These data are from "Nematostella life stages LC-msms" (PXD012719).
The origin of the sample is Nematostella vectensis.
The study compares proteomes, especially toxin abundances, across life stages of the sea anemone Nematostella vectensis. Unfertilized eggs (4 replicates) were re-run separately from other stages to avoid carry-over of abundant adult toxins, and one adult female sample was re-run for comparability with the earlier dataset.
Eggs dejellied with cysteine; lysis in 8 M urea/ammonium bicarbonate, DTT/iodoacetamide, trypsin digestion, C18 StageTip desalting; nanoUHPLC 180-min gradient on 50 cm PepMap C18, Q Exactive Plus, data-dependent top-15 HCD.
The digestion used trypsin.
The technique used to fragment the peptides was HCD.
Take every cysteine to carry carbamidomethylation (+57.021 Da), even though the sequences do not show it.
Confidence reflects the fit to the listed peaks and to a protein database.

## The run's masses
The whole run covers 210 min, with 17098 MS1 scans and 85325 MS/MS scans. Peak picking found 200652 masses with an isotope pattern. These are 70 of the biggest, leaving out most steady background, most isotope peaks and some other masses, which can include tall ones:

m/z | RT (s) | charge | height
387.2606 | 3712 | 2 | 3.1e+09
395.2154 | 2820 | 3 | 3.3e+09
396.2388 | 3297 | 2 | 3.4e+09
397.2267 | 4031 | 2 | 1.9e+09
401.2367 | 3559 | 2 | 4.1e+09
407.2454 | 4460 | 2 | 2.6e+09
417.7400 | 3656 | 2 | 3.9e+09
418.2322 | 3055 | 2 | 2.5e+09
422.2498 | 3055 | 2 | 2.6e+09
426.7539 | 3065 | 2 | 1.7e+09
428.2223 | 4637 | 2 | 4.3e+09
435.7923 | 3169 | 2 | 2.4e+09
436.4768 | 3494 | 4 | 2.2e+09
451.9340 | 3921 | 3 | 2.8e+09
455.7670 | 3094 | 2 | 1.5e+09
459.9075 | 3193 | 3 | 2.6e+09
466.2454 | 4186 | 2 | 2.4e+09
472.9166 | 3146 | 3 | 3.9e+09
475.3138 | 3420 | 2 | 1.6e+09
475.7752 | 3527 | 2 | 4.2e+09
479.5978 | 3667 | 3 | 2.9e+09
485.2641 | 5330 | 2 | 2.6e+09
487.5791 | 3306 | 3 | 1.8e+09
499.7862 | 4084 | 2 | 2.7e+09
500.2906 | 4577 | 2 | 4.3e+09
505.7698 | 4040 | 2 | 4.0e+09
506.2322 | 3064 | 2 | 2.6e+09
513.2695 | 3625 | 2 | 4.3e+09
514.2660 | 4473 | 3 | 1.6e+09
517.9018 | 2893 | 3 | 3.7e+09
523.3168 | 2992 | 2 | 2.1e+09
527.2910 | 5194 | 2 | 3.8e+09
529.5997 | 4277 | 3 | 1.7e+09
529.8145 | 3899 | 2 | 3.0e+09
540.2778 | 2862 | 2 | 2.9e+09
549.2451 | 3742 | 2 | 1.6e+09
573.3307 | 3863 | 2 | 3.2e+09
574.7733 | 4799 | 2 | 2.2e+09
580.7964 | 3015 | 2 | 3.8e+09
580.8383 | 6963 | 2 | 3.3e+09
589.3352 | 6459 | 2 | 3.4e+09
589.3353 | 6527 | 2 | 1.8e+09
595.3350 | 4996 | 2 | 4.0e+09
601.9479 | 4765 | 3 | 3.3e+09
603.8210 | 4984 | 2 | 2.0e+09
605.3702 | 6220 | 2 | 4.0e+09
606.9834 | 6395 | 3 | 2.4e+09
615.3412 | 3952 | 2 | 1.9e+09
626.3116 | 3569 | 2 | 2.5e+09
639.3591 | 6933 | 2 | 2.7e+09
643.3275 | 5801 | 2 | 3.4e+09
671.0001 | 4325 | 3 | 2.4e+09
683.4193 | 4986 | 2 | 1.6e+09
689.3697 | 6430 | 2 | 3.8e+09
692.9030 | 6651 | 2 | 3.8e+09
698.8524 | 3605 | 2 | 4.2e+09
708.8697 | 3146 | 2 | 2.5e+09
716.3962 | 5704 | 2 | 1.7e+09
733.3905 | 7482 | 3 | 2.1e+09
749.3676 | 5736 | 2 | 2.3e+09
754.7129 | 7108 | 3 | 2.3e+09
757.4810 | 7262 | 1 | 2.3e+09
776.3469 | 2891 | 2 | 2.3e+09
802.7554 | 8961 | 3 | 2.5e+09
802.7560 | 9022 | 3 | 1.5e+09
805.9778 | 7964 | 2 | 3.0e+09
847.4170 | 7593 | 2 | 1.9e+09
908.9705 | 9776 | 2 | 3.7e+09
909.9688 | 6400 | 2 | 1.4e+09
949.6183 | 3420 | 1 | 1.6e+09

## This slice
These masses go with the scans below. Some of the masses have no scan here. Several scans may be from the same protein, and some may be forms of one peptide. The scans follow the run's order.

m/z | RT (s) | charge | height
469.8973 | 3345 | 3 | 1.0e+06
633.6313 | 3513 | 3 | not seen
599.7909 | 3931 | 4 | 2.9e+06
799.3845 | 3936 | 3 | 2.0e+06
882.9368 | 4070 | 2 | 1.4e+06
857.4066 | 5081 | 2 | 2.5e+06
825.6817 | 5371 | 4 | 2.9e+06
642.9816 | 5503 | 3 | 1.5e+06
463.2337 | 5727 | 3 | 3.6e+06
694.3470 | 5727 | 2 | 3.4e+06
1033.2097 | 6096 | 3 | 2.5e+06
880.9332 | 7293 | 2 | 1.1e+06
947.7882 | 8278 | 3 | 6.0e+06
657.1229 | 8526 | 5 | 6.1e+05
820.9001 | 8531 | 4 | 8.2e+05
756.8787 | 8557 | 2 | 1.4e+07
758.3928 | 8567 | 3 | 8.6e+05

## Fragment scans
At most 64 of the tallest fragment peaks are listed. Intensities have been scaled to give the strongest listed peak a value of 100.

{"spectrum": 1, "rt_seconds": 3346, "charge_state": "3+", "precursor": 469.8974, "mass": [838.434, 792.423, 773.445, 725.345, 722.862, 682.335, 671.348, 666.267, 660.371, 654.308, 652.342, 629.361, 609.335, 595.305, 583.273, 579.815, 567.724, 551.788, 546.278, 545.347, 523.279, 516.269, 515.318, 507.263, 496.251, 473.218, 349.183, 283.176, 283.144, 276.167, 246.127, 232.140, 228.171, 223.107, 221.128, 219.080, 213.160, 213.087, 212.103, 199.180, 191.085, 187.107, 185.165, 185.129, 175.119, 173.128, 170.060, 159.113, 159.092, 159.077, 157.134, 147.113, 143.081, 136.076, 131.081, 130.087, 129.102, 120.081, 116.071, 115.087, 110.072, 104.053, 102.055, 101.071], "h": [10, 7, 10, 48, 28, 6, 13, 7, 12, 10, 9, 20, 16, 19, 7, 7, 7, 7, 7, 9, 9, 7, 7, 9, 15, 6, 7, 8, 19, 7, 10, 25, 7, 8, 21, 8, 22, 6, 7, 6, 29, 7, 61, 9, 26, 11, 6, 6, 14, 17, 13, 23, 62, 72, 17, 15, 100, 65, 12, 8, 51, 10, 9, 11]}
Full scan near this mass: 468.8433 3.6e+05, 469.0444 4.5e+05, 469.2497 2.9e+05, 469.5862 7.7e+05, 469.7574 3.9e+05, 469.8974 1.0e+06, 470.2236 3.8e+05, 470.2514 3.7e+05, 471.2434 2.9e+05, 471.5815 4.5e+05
Best match: SMSAEELDLKER - fairly confident, 90%
Peak annotations: 102.055 imm. E, 104.053 imm. M, 175.119 y1, 191.085 a2, 219.080 b2, 507.263 y8-18(2+), 516.269 y8(2+), 545.347 y4, 551.788 y9(2+), 595.305 y10(2+), 660.371 y5, 773.445 y6

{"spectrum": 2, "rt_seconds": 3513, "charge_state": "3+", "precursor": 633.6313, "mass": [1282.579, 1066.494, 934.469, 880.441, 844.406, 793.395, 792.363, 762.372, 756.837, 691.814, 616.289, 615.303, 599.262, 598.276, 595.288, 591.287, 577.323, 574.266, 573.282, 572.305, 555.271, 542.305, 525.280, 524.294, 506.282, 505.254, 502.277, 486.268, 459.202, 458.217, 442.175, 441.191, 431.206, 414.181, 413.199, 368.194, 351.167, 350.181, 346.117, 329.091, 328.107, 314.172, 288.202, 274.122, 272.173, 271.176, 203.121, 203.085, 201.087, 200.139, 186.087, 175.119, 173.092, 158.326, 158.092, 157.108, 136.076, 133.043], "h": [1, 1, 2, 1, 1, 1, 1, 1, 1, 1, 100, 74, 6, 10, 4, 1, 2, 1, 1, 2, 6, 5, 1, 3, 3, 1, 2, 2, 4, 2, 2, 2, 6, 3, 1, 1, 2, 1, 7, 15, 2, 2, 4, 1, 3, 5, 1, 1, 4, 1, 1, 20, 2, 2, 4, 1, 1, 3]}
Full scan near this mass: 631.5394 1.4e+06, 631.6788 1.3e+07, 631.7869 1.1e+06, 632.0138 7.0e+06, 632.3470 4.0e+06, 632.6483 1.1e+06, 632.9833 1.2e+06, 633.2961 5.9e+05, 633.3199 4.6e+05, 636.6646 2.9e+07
Best match: AEIAMVDTGESSEAPHPR isolated at M+2 - fairly confident, 90%
Peak annotations: 157.108 y1-18, 158.092 y1-17, 173.092 a2, 175.119 y1, 201.087 b2, 272.173 y2, 314.172 b3, 506.282 y4, 577.323 y5, 756.837 y14(2+), 792.363 y15(2+), 793.395 y7, 880.441 y8, 1066.494 y10, 1282.579 y12

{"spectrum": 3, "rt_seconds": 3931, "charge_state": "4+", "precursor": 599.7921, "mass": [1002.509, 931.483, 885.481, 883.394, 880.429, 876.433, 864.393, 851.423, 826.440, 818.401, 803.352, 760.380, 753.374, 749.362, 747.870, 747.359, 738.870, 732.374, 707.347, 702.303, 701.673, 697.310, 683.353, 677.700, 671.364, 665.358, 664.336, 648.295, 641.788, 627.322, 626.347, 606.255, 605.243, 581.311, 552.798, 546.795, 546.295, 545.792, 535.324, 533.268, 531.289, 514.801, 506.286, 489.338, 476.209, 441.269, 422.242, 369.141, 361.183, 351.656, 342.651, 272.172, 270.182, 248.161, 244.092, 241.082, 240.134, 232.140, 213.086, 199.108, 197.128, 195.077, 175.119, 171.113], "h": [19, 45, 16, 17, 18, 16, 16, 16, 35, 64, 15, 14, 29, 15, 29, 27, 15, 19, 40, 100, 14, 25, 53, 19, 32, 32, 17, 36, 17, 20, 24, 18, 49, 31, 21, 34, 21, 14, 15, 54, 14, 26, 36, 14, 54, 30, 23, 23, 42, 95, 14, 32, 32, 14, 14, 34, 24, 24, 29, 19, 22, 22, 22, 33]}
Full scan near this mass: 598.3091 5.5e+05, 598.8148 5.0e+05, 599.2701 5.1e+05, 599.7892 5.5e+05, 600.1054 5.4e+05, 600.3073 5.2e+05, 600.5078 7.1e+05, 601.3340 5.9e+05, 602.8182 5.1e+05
Best match: EIEKAEIAMVDTGESSEAPHPR - tentative, 60%; alternatively something else - tentative, 40%
Peak annotations: 175.119 y1, 272.172 y2, 506.286 y4, 641.788 y12(2+), 880.429 y8

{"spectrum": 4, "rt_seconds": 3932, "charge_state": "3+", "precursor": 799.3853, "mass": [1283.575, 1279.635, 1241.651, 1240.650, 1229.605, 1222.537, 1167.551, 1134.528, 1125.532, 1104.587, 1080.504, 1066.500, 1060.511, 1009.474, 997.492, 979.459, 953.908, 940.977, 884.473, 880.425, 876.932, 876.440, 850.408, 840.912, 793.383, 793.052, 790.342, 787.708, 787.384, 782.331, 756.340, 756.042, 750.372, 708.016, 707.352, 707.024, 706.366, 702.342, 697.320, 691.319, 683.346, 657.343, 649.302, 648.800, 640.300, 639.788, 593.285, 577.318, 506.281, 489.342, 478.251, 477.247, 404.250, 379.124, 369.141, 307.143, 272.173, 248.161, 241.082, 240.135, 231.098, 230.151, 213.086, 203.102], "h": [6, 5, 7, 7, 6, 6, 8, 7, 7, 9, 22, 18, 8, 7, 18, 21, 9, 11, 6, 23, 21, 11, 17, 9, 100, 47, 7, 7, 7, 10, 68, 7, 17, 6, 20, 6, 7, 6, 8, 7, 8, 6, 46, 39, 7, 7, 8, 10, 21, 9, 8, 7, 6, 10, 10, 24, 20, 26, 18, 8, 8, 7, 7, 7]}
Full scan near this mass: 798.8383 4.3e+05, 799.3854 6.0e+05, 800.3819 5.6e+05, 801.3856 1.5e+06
Best match: EIEKAEIAMVDTGESSEAPHPR - confident, 99%
Peak annotations: 272.173 y2, 506.281 y4, 577.318 y5, 691.319 y13(2+), 706.366 y6, 793.383 y7, 880.425 y8, 884.473 b8, 997.492 b9-18, 1009.474 y9, 1066.500 y10, 1125.532 y21-17(2+), 1167.551 y11, 1229.605 b11

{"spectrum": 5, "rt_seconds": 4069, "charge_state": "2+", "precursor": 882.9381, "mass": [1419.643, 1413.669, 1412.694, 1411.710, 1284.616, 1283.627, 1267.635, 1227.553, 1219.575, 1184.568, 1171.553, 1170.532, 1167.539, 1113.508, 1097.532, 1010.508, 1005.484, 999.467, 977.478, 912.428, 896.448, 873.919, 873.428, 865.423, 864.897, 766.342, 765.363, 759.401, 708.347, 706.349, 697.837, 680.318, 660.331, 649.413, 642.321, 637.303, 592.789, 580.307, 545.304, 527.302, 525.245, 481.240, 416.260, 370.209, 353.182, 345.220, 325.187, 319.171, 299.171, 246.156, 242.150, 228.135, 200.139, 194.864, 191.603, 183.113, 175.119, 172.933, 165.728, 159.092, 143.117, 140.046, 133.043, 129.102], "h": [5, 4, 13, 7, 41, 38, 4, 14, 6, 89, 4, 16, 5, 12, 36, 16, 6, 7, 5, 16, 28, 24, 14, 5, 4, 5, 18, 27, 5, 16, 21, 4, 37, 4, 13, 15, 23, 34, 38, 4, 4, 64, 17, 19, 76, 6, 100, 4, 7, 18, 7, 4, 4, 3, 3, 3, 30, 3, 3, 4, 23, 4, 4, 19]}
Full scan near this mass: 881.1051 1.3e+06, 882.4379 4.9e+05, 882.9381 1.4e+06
Best match: no confident match

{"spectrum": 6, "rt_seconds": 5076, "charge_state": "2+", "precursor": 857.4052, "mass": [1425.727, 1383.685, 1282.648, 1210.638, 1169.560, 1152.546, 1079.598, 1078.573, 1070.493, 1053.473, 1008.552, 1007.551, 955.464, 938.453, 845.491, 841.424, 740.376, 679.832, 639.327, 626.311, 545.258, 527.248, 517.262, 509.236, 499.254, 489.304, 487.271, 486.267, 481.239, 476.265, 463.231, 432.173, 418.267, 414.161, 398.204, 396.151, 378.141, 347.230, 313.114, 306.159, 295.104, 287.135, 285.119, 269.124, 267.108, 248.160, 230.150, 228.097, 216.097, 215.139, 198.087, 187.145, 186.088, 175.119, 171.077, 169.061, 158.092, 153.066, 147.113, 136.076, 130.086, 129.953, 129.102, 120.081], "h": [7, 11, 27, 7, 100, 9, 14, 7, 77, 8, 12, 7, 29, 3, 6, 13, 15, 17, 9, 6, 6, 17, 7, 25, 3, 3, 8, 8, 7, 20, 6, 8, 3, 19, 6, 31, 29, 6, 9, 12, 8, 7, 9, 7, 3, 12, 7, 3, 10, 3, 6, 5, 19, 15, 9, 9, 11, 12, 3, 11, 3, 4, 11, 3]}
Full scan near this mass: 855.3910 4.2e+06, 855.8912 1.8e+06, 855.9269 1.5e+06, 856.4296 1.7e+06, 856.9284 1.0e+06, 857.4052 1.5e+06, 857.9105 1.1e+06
Best match: EGGSTIVDNTTYGIMR - confident, 99%
Peak annotations: 136.076 imm. Y, 158.092 y1-17, 169.061 b2-18, 175.119 y1, 187.145 internal TI-28, 215.139 internal TI, 216.097 a3, 306.159 y2, 313.114 b4-18, 414.161 b5-18, 432.173 b5, 476.265 y4, 517.262 a6, 527.248 b6-18, 545.258 b6, 626.311 b7-18, 639.327 y5, 740.376 y6, 841.424 y7, 955.464 y8, 1053.473 y9-17, 1070.493 y9, 1169.560 y10, 1282.648 y11, 1383.685 y12

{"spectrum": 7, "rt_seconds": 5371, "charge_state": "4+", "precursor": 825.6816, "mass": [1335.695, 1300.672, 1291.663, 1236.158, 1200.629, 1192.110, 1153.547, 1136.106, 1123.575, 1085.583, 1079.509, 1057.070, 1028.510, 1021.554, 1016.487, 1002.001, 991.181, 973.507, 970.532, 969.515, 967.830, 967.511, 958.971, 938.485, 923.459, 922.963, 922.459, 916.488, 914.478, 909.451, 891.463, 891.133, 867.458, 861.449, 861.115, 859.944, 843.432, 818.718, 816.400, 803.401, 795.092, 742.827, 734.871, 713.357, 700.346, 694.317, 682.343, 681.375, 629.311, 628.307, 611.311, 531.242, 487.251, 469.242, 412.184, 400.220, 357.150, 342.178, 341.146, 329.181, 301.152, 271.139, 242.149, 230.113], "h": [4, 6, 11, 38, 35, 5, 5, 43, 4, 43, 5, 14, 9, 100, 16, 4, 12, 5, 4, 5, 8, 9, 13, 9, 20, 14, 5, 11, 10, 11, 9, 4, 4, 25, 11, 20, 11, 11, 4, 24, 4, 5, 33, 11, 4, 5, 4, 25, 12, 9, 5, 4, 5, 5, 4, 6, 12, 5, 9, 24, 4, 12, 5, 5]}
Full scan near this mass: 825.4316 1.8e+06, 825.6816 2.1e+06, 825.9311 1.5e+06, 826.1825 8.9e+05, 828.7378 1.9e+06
Best match: SLQASAAAQAETGAPLIIHPGRDESAPEEIIR isolated at M+1 - fairly confident, 90%
Peak annotations: 230.113 internal ASA, 242.149 internal LQ, 271.139 internal AAQ, 301.152 internal ASAA, 329.181 b3, 342.178 internal AAAQ, 400.220 b4, 469.242 b5-18, 487.251 b5, 611.311 b7-18, 681.375 y18(3+), 734.871 y13(2+), 803.401 y14(2+), 859.944 y15(2+), 916.488 y16(2+), 1021.554 y18(2+), 1057.070 y19(2+), 1085.583 y20(2+), 1136.106 y21(2+), 1192.110 y22-17(2+), 1200.629 y22(2+), 1236.158 y23(2+), 1291.663 y24-17(2+), 1335.695 y25(2+)

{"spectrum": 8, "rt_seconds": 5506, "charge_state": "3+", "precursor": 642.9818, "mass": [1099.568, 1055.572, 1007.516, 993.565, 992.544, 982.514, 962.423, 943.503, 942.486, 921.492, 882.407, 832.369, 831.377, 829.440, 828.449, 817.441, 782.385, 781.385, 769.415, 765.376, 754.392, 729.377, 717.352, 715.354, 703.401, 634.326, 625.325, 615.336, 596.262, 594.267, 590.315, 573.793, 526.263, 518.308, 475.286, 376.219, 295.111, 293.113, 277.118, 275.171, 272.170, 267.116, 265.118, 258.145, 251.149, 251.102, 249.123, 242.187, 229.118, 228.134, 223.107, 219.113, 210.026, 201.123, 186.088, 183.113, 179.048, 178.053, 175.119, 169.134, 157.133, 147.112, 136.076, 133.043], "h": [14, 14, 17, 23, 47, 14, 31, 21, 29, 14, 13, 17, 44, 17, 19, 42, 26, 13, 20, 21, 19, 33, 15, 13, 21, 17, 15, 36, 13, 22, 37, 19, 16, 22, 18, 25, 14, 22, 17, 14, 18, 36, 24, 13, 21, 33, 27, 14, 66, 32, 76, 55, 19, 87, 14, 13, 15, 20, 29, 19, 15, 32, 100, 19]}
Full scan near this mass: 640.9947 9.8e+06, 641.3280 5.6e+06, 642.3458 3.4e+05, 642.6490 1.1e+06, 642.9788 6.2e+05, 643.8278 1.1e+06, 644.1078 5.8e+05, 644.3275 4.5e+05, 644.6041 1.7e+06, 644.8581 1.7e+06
Best match: AIYHTMNMFNLDVTQK isolated at M+1 - confident, 99%
Peak annotations: 136.076 imm. Y, 147.112 y1, 157.133 a2, 258.145 y2-17, 275.171 y2, 376.219 y3, 475.286 y4, 590.315 y5, 703.401 y6, 817.441 y7, 831.377 b7, 962.423 b8

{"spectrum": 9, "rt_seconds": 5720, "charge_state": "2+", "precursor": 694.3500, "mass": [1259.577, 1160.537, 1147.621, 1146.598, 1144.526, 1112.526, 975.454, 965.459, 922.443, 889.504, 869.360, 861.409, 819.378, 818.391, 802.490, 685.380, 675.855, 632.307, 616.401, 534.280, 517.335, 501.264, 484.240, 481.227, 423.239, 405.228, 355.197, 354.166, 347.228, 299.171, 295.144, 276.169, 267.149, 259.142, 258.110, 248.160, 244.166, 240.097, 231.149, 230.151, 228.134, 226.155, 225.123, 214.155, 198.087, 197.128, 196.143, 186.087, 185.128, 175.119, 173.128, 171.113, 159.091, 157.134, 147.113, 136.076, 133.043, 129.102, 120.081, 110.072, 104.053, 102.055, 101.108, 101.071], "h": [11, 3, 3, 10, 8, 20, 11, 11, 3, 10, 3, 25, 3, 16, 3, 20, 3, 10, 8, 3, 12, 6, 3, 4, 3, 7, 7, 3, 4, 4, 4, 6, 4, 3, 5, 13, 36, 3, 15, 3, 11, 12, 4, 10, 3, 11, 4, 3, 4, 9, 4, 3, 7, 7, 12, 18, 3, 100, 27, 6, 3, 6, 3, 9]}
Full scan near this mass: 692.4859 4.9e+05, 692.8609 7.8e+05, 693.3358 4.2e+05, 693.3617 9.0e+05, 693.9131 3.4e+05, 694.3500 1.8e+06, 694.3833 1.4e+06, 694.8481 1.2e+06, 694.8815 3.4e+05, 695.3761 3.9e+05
Best match: KFFFWMQEPK - confident, 99%
Peak annotations: 101.071 imm. Q, 101.108 a1, 102.055 imm. E, 104.053 imm. M, 120.081 imm. F, 129.102 y1-18, 147.113 y1, 159.091 imm. W, 226.155 y2-18, 244.166 y2, 259.142 b2-17, 276.169 b2, 355.197 y3-18, 405.228 b3-18, 423.239 b3, 481.227 internal FFW, 484.240 y4-17, 501.264 y4, 632.307 y5, 818.391 y6, 965.459 y7, 1112.526 y8, 1144.526 b8, 1259.577 y9

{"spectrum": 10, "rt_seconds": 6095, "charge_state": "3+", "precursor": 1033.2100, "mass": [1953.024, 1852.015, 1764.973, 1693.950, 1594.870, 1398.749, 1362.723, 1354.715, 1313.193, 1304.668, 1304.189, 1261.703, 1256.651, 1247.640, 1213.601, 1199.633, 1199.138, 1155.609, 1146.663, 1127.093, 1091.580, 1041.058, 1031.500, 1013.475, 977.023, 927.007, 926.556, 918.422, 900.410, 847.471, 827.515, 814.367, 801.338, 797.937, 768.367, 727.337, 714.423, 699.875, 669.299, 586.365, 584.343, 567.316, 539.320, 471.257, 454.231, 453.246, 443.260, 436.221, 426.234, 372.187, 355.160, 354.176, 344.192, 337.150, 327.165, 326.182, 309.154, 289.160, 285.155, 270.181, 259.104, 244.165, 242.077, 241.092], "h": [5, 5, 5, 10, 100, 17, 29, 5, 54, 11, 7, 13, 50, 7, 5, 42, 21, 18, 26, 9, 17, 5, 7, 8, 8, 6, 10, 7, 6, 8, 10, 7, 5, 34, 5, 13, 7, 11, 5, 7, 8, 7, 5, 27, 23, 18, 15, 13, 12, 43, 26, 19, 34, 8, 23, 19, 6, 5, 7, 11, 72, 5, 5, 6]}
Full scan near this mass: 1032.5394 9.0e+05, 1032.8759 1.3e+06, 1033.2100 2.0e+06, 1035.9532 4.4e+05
Best match: SNGLVIDSGATQTSAVPVHDGYVLQQAIVR isolated at M+2 - confident, 98%
Peak annotations: 241.092 b3-18, 242.077 b3-17, 259.104 b3, 270.181 internal GLV, 285.155 internal NGL, 344.192 a4, 354.176 b4-18, 355.160 b4-17, 372.187 b4, 443.260 a5, 453.246 b5-18, 454.231 b5-17, 471.257 b5, 567.316 b6-17, 584.343 b6, 586.365 y5, 669.299 internal PVHDGY, 699.875 y12(2+), 714.423 y6, 797.937 y14(2+), 827.515 y7, 847.471 y15(2+), 977.023 y18(2+), 1041.058 y19(2+), 1091.580 y20(2+), 1127.093 y21(2+), 1146.663 y10, 1155.609 y22(2+), 1199.138 y23(2+), 1199.633 y23(2+) 13C, 1247.640 y24-18(2+), 1256.651 y24(2+), 1261.703 y11, 1304.189 y25-18(2+), 1304.668 y25-17(2+), 1313.193 y25(2+), 1362.723 y26(2+), 1398.749 y12, 1594.870 y14, 1693.950 y15, 1764.973 y16, 1852.015 y17, 1953.024 y18

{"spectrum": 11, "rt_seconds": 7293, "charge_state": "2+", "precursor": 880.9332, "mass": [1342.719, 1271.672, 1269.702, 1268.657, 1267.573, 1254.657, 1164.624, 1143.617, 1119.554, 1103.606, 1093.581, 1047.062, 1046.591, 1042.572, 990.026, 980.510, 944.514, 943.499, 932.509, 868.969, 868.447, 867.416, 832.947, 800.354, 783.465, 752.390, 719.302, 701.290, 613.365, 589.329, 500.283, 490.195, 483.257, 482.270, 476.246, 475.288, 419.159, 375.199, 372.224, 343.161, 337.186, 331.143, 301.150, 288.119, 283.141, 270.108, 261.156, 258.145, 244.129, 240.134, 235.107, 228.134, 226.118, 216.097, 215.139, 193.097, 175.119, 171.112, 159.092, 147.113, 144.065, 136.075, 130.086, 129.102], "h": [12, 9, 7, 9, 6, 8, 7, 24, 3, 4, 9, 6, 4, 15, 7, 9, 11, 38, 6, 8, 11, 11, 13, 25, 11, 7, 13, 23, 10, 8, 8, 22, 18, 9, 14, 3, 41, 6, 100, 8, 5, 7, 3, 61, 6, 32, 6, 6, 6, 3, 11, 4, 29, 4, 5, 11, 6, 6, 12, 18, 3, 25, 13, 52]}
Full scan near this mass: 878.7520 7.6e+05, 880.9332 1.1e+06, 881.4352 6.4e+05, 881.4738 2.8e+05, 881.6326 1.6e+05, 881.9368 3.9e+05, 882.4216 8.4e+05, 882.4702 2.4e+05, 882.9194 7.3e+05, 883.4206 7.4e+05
Best match: (ac)-TSGMAQTVCGLLQPQK - confident, 99%
Peak annotations: 129.102 y1-18, 130.086 y1-17, 144.065 b1, 147.113 y1, 171.112 internal GL, 226.118 internal QP, 258.145 y2-17, 270.108 b3-18, 283.141 internal AQT-18, 288.119 b3, 301.150 internal AQT, 331.143 internal MAQ, 372.224 y3, 419.159 b4, 482.270 y4-18, 483.257 y4-17, 490.195 b5, 500.283 y4, 613.365 y5, 701.290 b7-18, 719.302 b7, 783.465 y7, 800.354 b8-18, 943.499 y8, 1042.572 y9, 1143.617 y10, 1254.657 y11-17, 1271.672 y11, 1342.719 y12

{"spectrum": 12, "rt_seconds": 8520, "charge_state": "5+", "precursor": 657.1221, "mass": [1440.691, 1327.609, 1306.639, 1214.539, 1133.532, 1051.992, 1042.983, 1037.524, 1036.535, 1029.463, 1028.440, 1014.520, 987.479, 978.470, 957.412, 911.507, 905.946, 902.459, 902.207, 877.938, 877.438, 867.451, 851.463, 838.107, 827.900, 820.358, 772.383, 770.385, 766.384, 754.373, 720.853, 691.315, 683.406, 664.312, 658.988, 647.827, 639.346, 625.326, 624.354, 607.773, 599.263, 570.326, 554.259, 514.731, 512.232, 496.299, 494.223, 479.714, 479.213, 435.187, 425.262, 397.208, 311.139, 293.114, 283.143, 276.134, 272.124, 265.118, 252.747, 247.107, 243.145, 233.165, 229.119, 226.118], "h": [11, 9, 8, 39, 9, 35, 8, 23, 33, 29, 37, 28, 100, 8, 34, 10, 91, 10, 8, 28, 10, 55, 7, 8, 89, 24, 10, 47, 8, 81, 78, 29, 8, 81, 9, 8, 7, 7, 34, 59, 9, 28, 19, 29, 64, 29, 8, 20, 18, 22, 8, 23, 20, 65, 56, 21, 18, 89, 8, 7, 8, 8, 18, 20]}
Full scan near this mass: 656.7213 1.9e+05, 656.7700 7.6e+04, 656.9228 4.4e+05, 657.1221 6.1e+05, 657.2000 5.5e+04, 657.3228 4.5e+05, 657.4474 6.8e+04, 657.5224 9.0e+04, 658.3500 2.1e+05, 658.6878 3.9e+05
Best match: NKPGLEDLFYEYGVDVLLWAHEHSYER isolated at M+2 - confident, 99%
Peak annotations: 226.118 b2-17, 229.119 internal DL, 243.145 b2, 265.118 internal YE-28, 272.124 internal GVD, 283.143 internal FY-28, 293.114 internal YE, 311.139 internal FY, 397.208 internal PGLE, 435.187 internal YGVD, 479.213 y7(2+), 479.714 y7(2+) 13C, 512.232 internal PGLED, 514.731 y8(2+), 554.259 y4, 599.263 y9-17(2+), 607.773 y9(2+), 639.346 b6, 664.312 y10(2+), 691.315 y5, 720.853 y11(2+), 754.373 b7, 770.385 y12(2+), 820.358 y6, 827.900 y13(2+), 867.451 b8, 877.438 y14(2+), 877.938 y14(2+) 13C, 905.946 y15(2+), 957.412 y7, 978.470 y16-18(2+), 987.479 y16(2+), 1014.520 b9, 1028.440 y8, 1042.983 y17-18(2+), 1051.992 y17(2+), 1133.532 y18(2+), 1214.539 y9, 1306.639 b11, 1327.609 y10, 1440.691 y11

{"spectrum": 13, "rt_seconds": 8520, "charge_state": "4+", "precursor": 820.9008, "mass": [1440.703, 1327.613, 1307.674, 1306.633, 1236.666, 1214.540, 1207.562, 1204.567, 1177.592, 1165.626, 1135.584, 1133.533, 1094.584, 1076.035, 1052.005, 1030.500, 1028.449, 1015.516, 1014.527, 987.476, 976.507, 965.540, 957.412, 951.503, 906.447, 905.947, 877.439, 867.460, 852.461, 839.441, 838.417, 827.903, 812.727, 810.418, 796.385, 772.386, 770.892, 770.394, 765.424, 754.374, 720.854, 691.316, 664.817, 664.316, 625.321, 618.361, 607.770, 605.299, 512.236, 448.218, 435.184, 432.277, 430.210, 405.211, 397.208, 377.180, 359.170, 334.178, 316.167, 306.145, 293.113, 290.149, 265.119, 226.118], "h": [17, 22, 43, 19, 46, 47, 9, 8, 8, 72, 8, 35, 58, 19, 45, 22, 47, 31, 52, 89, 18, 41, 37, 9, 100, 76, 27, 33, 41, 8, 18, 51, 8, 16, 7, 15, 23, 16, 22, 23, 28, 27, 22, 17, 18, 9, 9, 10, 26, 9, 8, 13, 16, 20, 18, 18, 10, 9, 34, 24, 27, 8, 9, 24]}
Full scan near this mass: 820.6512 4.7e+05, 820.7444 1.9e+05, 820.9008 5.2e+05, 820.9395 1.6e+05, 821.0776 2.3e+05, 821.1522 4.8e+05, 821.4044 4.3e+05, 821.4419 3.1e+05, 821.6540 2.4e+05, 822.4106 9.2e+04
Best match: NKPGLEDLFYEYGVDVLLWAHEHSYER isolated at M+1 - confident, 99%
Peak annotations: 226.118 b2-17, 265.119 internal YE-28, 293.113 internal YE, 397.208 internal PGLE, 435.184 internal YGVD, 512.236 internal PGLED, 607.770 y9(2+), 625.321 internal PGLEDL, 664.316 y10(2+), 664.817 y10(2+) 13C, 691.316 y5, 720.854 y11(2+), 754.374 b7, 770.394 y12(2+), 770.892 y12(2+) 13C, 827.903 y13(2+), 867.460 b8, 877.439 y14(2+), 905.947 y15(2+), 906.447 y15(2+) 13C, 957.412 y7, 987.476 y16(2+), 1014.527 b9, 1028.449 y8, 1052.005 y17(2+), 1133.533 y18(2+), 1177.592 b10, 1214.540 y9, 1306.633 b11, 1327.613 y10, 1440.703 y11

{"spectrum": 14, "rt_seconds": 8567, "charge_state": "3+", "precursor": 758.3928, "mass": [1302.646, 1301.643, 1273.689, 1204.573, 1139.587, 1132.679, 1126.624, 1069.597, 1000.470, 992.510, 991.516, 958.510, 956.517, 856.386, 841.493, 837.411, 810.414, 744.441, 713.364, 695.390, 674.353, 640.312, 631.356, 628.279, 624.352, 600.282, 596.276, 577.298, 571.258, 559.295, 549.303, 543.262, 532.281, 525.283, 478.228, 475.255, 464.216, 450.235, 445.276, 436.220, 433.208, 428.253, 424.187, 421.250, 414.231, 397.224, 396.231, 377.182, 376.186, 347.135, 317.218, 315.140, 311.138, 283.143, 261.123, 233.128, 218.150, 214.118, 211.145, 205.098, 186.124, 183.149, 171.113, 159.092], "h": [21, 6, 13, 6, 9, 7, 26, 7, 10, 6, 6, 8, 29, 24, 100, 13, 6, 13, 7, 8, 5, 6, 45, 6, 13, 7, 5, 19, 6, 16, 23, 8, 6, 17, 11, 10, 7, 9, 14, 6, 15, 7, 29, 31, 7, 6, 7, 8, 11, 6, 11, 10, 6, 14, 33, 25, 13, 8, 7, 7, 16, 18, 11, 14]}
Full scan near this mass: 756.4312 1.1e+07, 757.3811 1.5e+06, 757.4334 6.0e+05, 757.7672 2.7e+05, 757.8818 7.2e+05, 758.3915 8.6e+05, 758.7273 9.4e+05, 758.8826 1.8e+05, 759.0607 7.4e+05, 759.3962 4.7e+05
Best match: VGYSGIPYYFGLDPIWQVAK - confident, 99%
Peak annotations: 159.092 imm. W, 171.113 internal GI, 183.149 internal IP-28, 205.098 internal FG, 211.145 internal IP, 218.150 y2, 233.128 internal PY-28, 261.123 internal PY, 283.143 internal YF-28, 311.138 internal YF, 317.218 y3, 397.224 internal PIW, 421.250 y7(2+), 424.187 internal PYY, 428.253 y4-17, 433.208 internal FGLD, 436.220 a5, 445.276 y4, 464.216 b5, 525.283 internal PIWQ, 549.303 a6, 571.258 internal PYYF, 577.298 b6, 624.352 internal PIWQV, 628.279 internal PYYFG, 631.356 y5, 674.353 b7, 695.390 internal PIWQVA, 744.441 y6, 837.411 b8, 841.493 y7, 956.517 y8, 1000.470 b9, 1069.597 y9, 1126.624 y10, 1204.573 b11, 1273.689 y11

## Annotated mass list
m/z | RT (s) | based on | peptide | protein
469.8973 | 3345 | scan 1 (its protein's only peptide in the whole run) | SMSAEELDLKER | Large subunit GTPase 1 homolog (A7S5J2) (rests on one peptide)
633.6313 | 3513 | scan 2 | AEIAMVDTGESSEAPHPR isolated at M+2 | V-type proton ATPase subunit a (A7S1B9)
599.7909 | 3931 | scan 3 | EIEKAEIAMVDTGESSEAPHPR (uncertain) | V-type proton ATPase subunit a (A7S1B9), if the peptide is right
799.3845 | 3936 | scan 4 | EIEKAEIAMVDTGESSEAPHPR | V-type proton ATPase subunit a (A7S1B9)
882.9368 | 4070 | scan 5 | no label | -
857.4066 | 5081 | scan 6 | EGGSTIVDNTTYGIMR | v1g177083
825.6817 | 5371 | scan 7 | SLQASAAAQAETGAPLIIHPGRDESAPEEIIR isolated at M+1 | v1g177083
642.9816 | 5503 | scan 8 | AIYHTMNMFNLDVTQK isolated at M+1 | V-type proton ATPase subunit a (A7S1B9)
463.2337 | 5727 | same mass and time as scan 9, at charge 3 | KFFFWMQEPK | Pru domain-containing protein (A7S841)
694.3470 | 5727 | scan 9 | KFFFWMQEPK | Pru domain-containing protein (A7S841)
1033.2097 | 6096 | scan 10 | SNGLVIDSGATQTSAVPVHDGYVLQQAIVR isolated at M+2 | Actin-like protein 6A (A7REX7)
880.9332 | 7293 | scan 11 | (ac)-TSGMAQTVCGLLQPQK | v1g177083
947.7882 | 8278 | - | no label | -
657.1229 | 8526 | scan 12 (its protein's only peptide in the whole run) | NKPGLEDLFYEYGVDVLLWAHEHSYER isolated at M+2 | Purple acid phosphatase (A7S4Y2) (rests on one peptide)
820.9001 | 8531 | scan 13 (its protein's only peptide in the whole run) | NKPGLEDLFYEYGVDVLLWAHEHSYER isolated at M+1 | Purple acid phosphatase (A7S4Y2) (rests on one peptide)
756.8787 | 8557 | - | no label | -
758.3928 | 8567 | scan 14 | VGYSGIPYYFGLDPIWQVAK | V-type proton ATPase subunit a (A7S1B9)

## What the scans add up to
- Scans 2, 4, 8 and 14: 4 peptides of V-type proton ATPase subunit a (NEMVEDRAFT_v1g234753, A7S1B9). These scans cover residues 71-92, 311-326 and 517-536 of its 843 residues. Scan 3 may belong here too.
- Scans 6, 7 and 11: 3 peptides of Phosphotriesterase-related protein (v1g177083, A7RFA1). These scans cover residues 2-17, 91-106 and 184-215 of its 350 residues.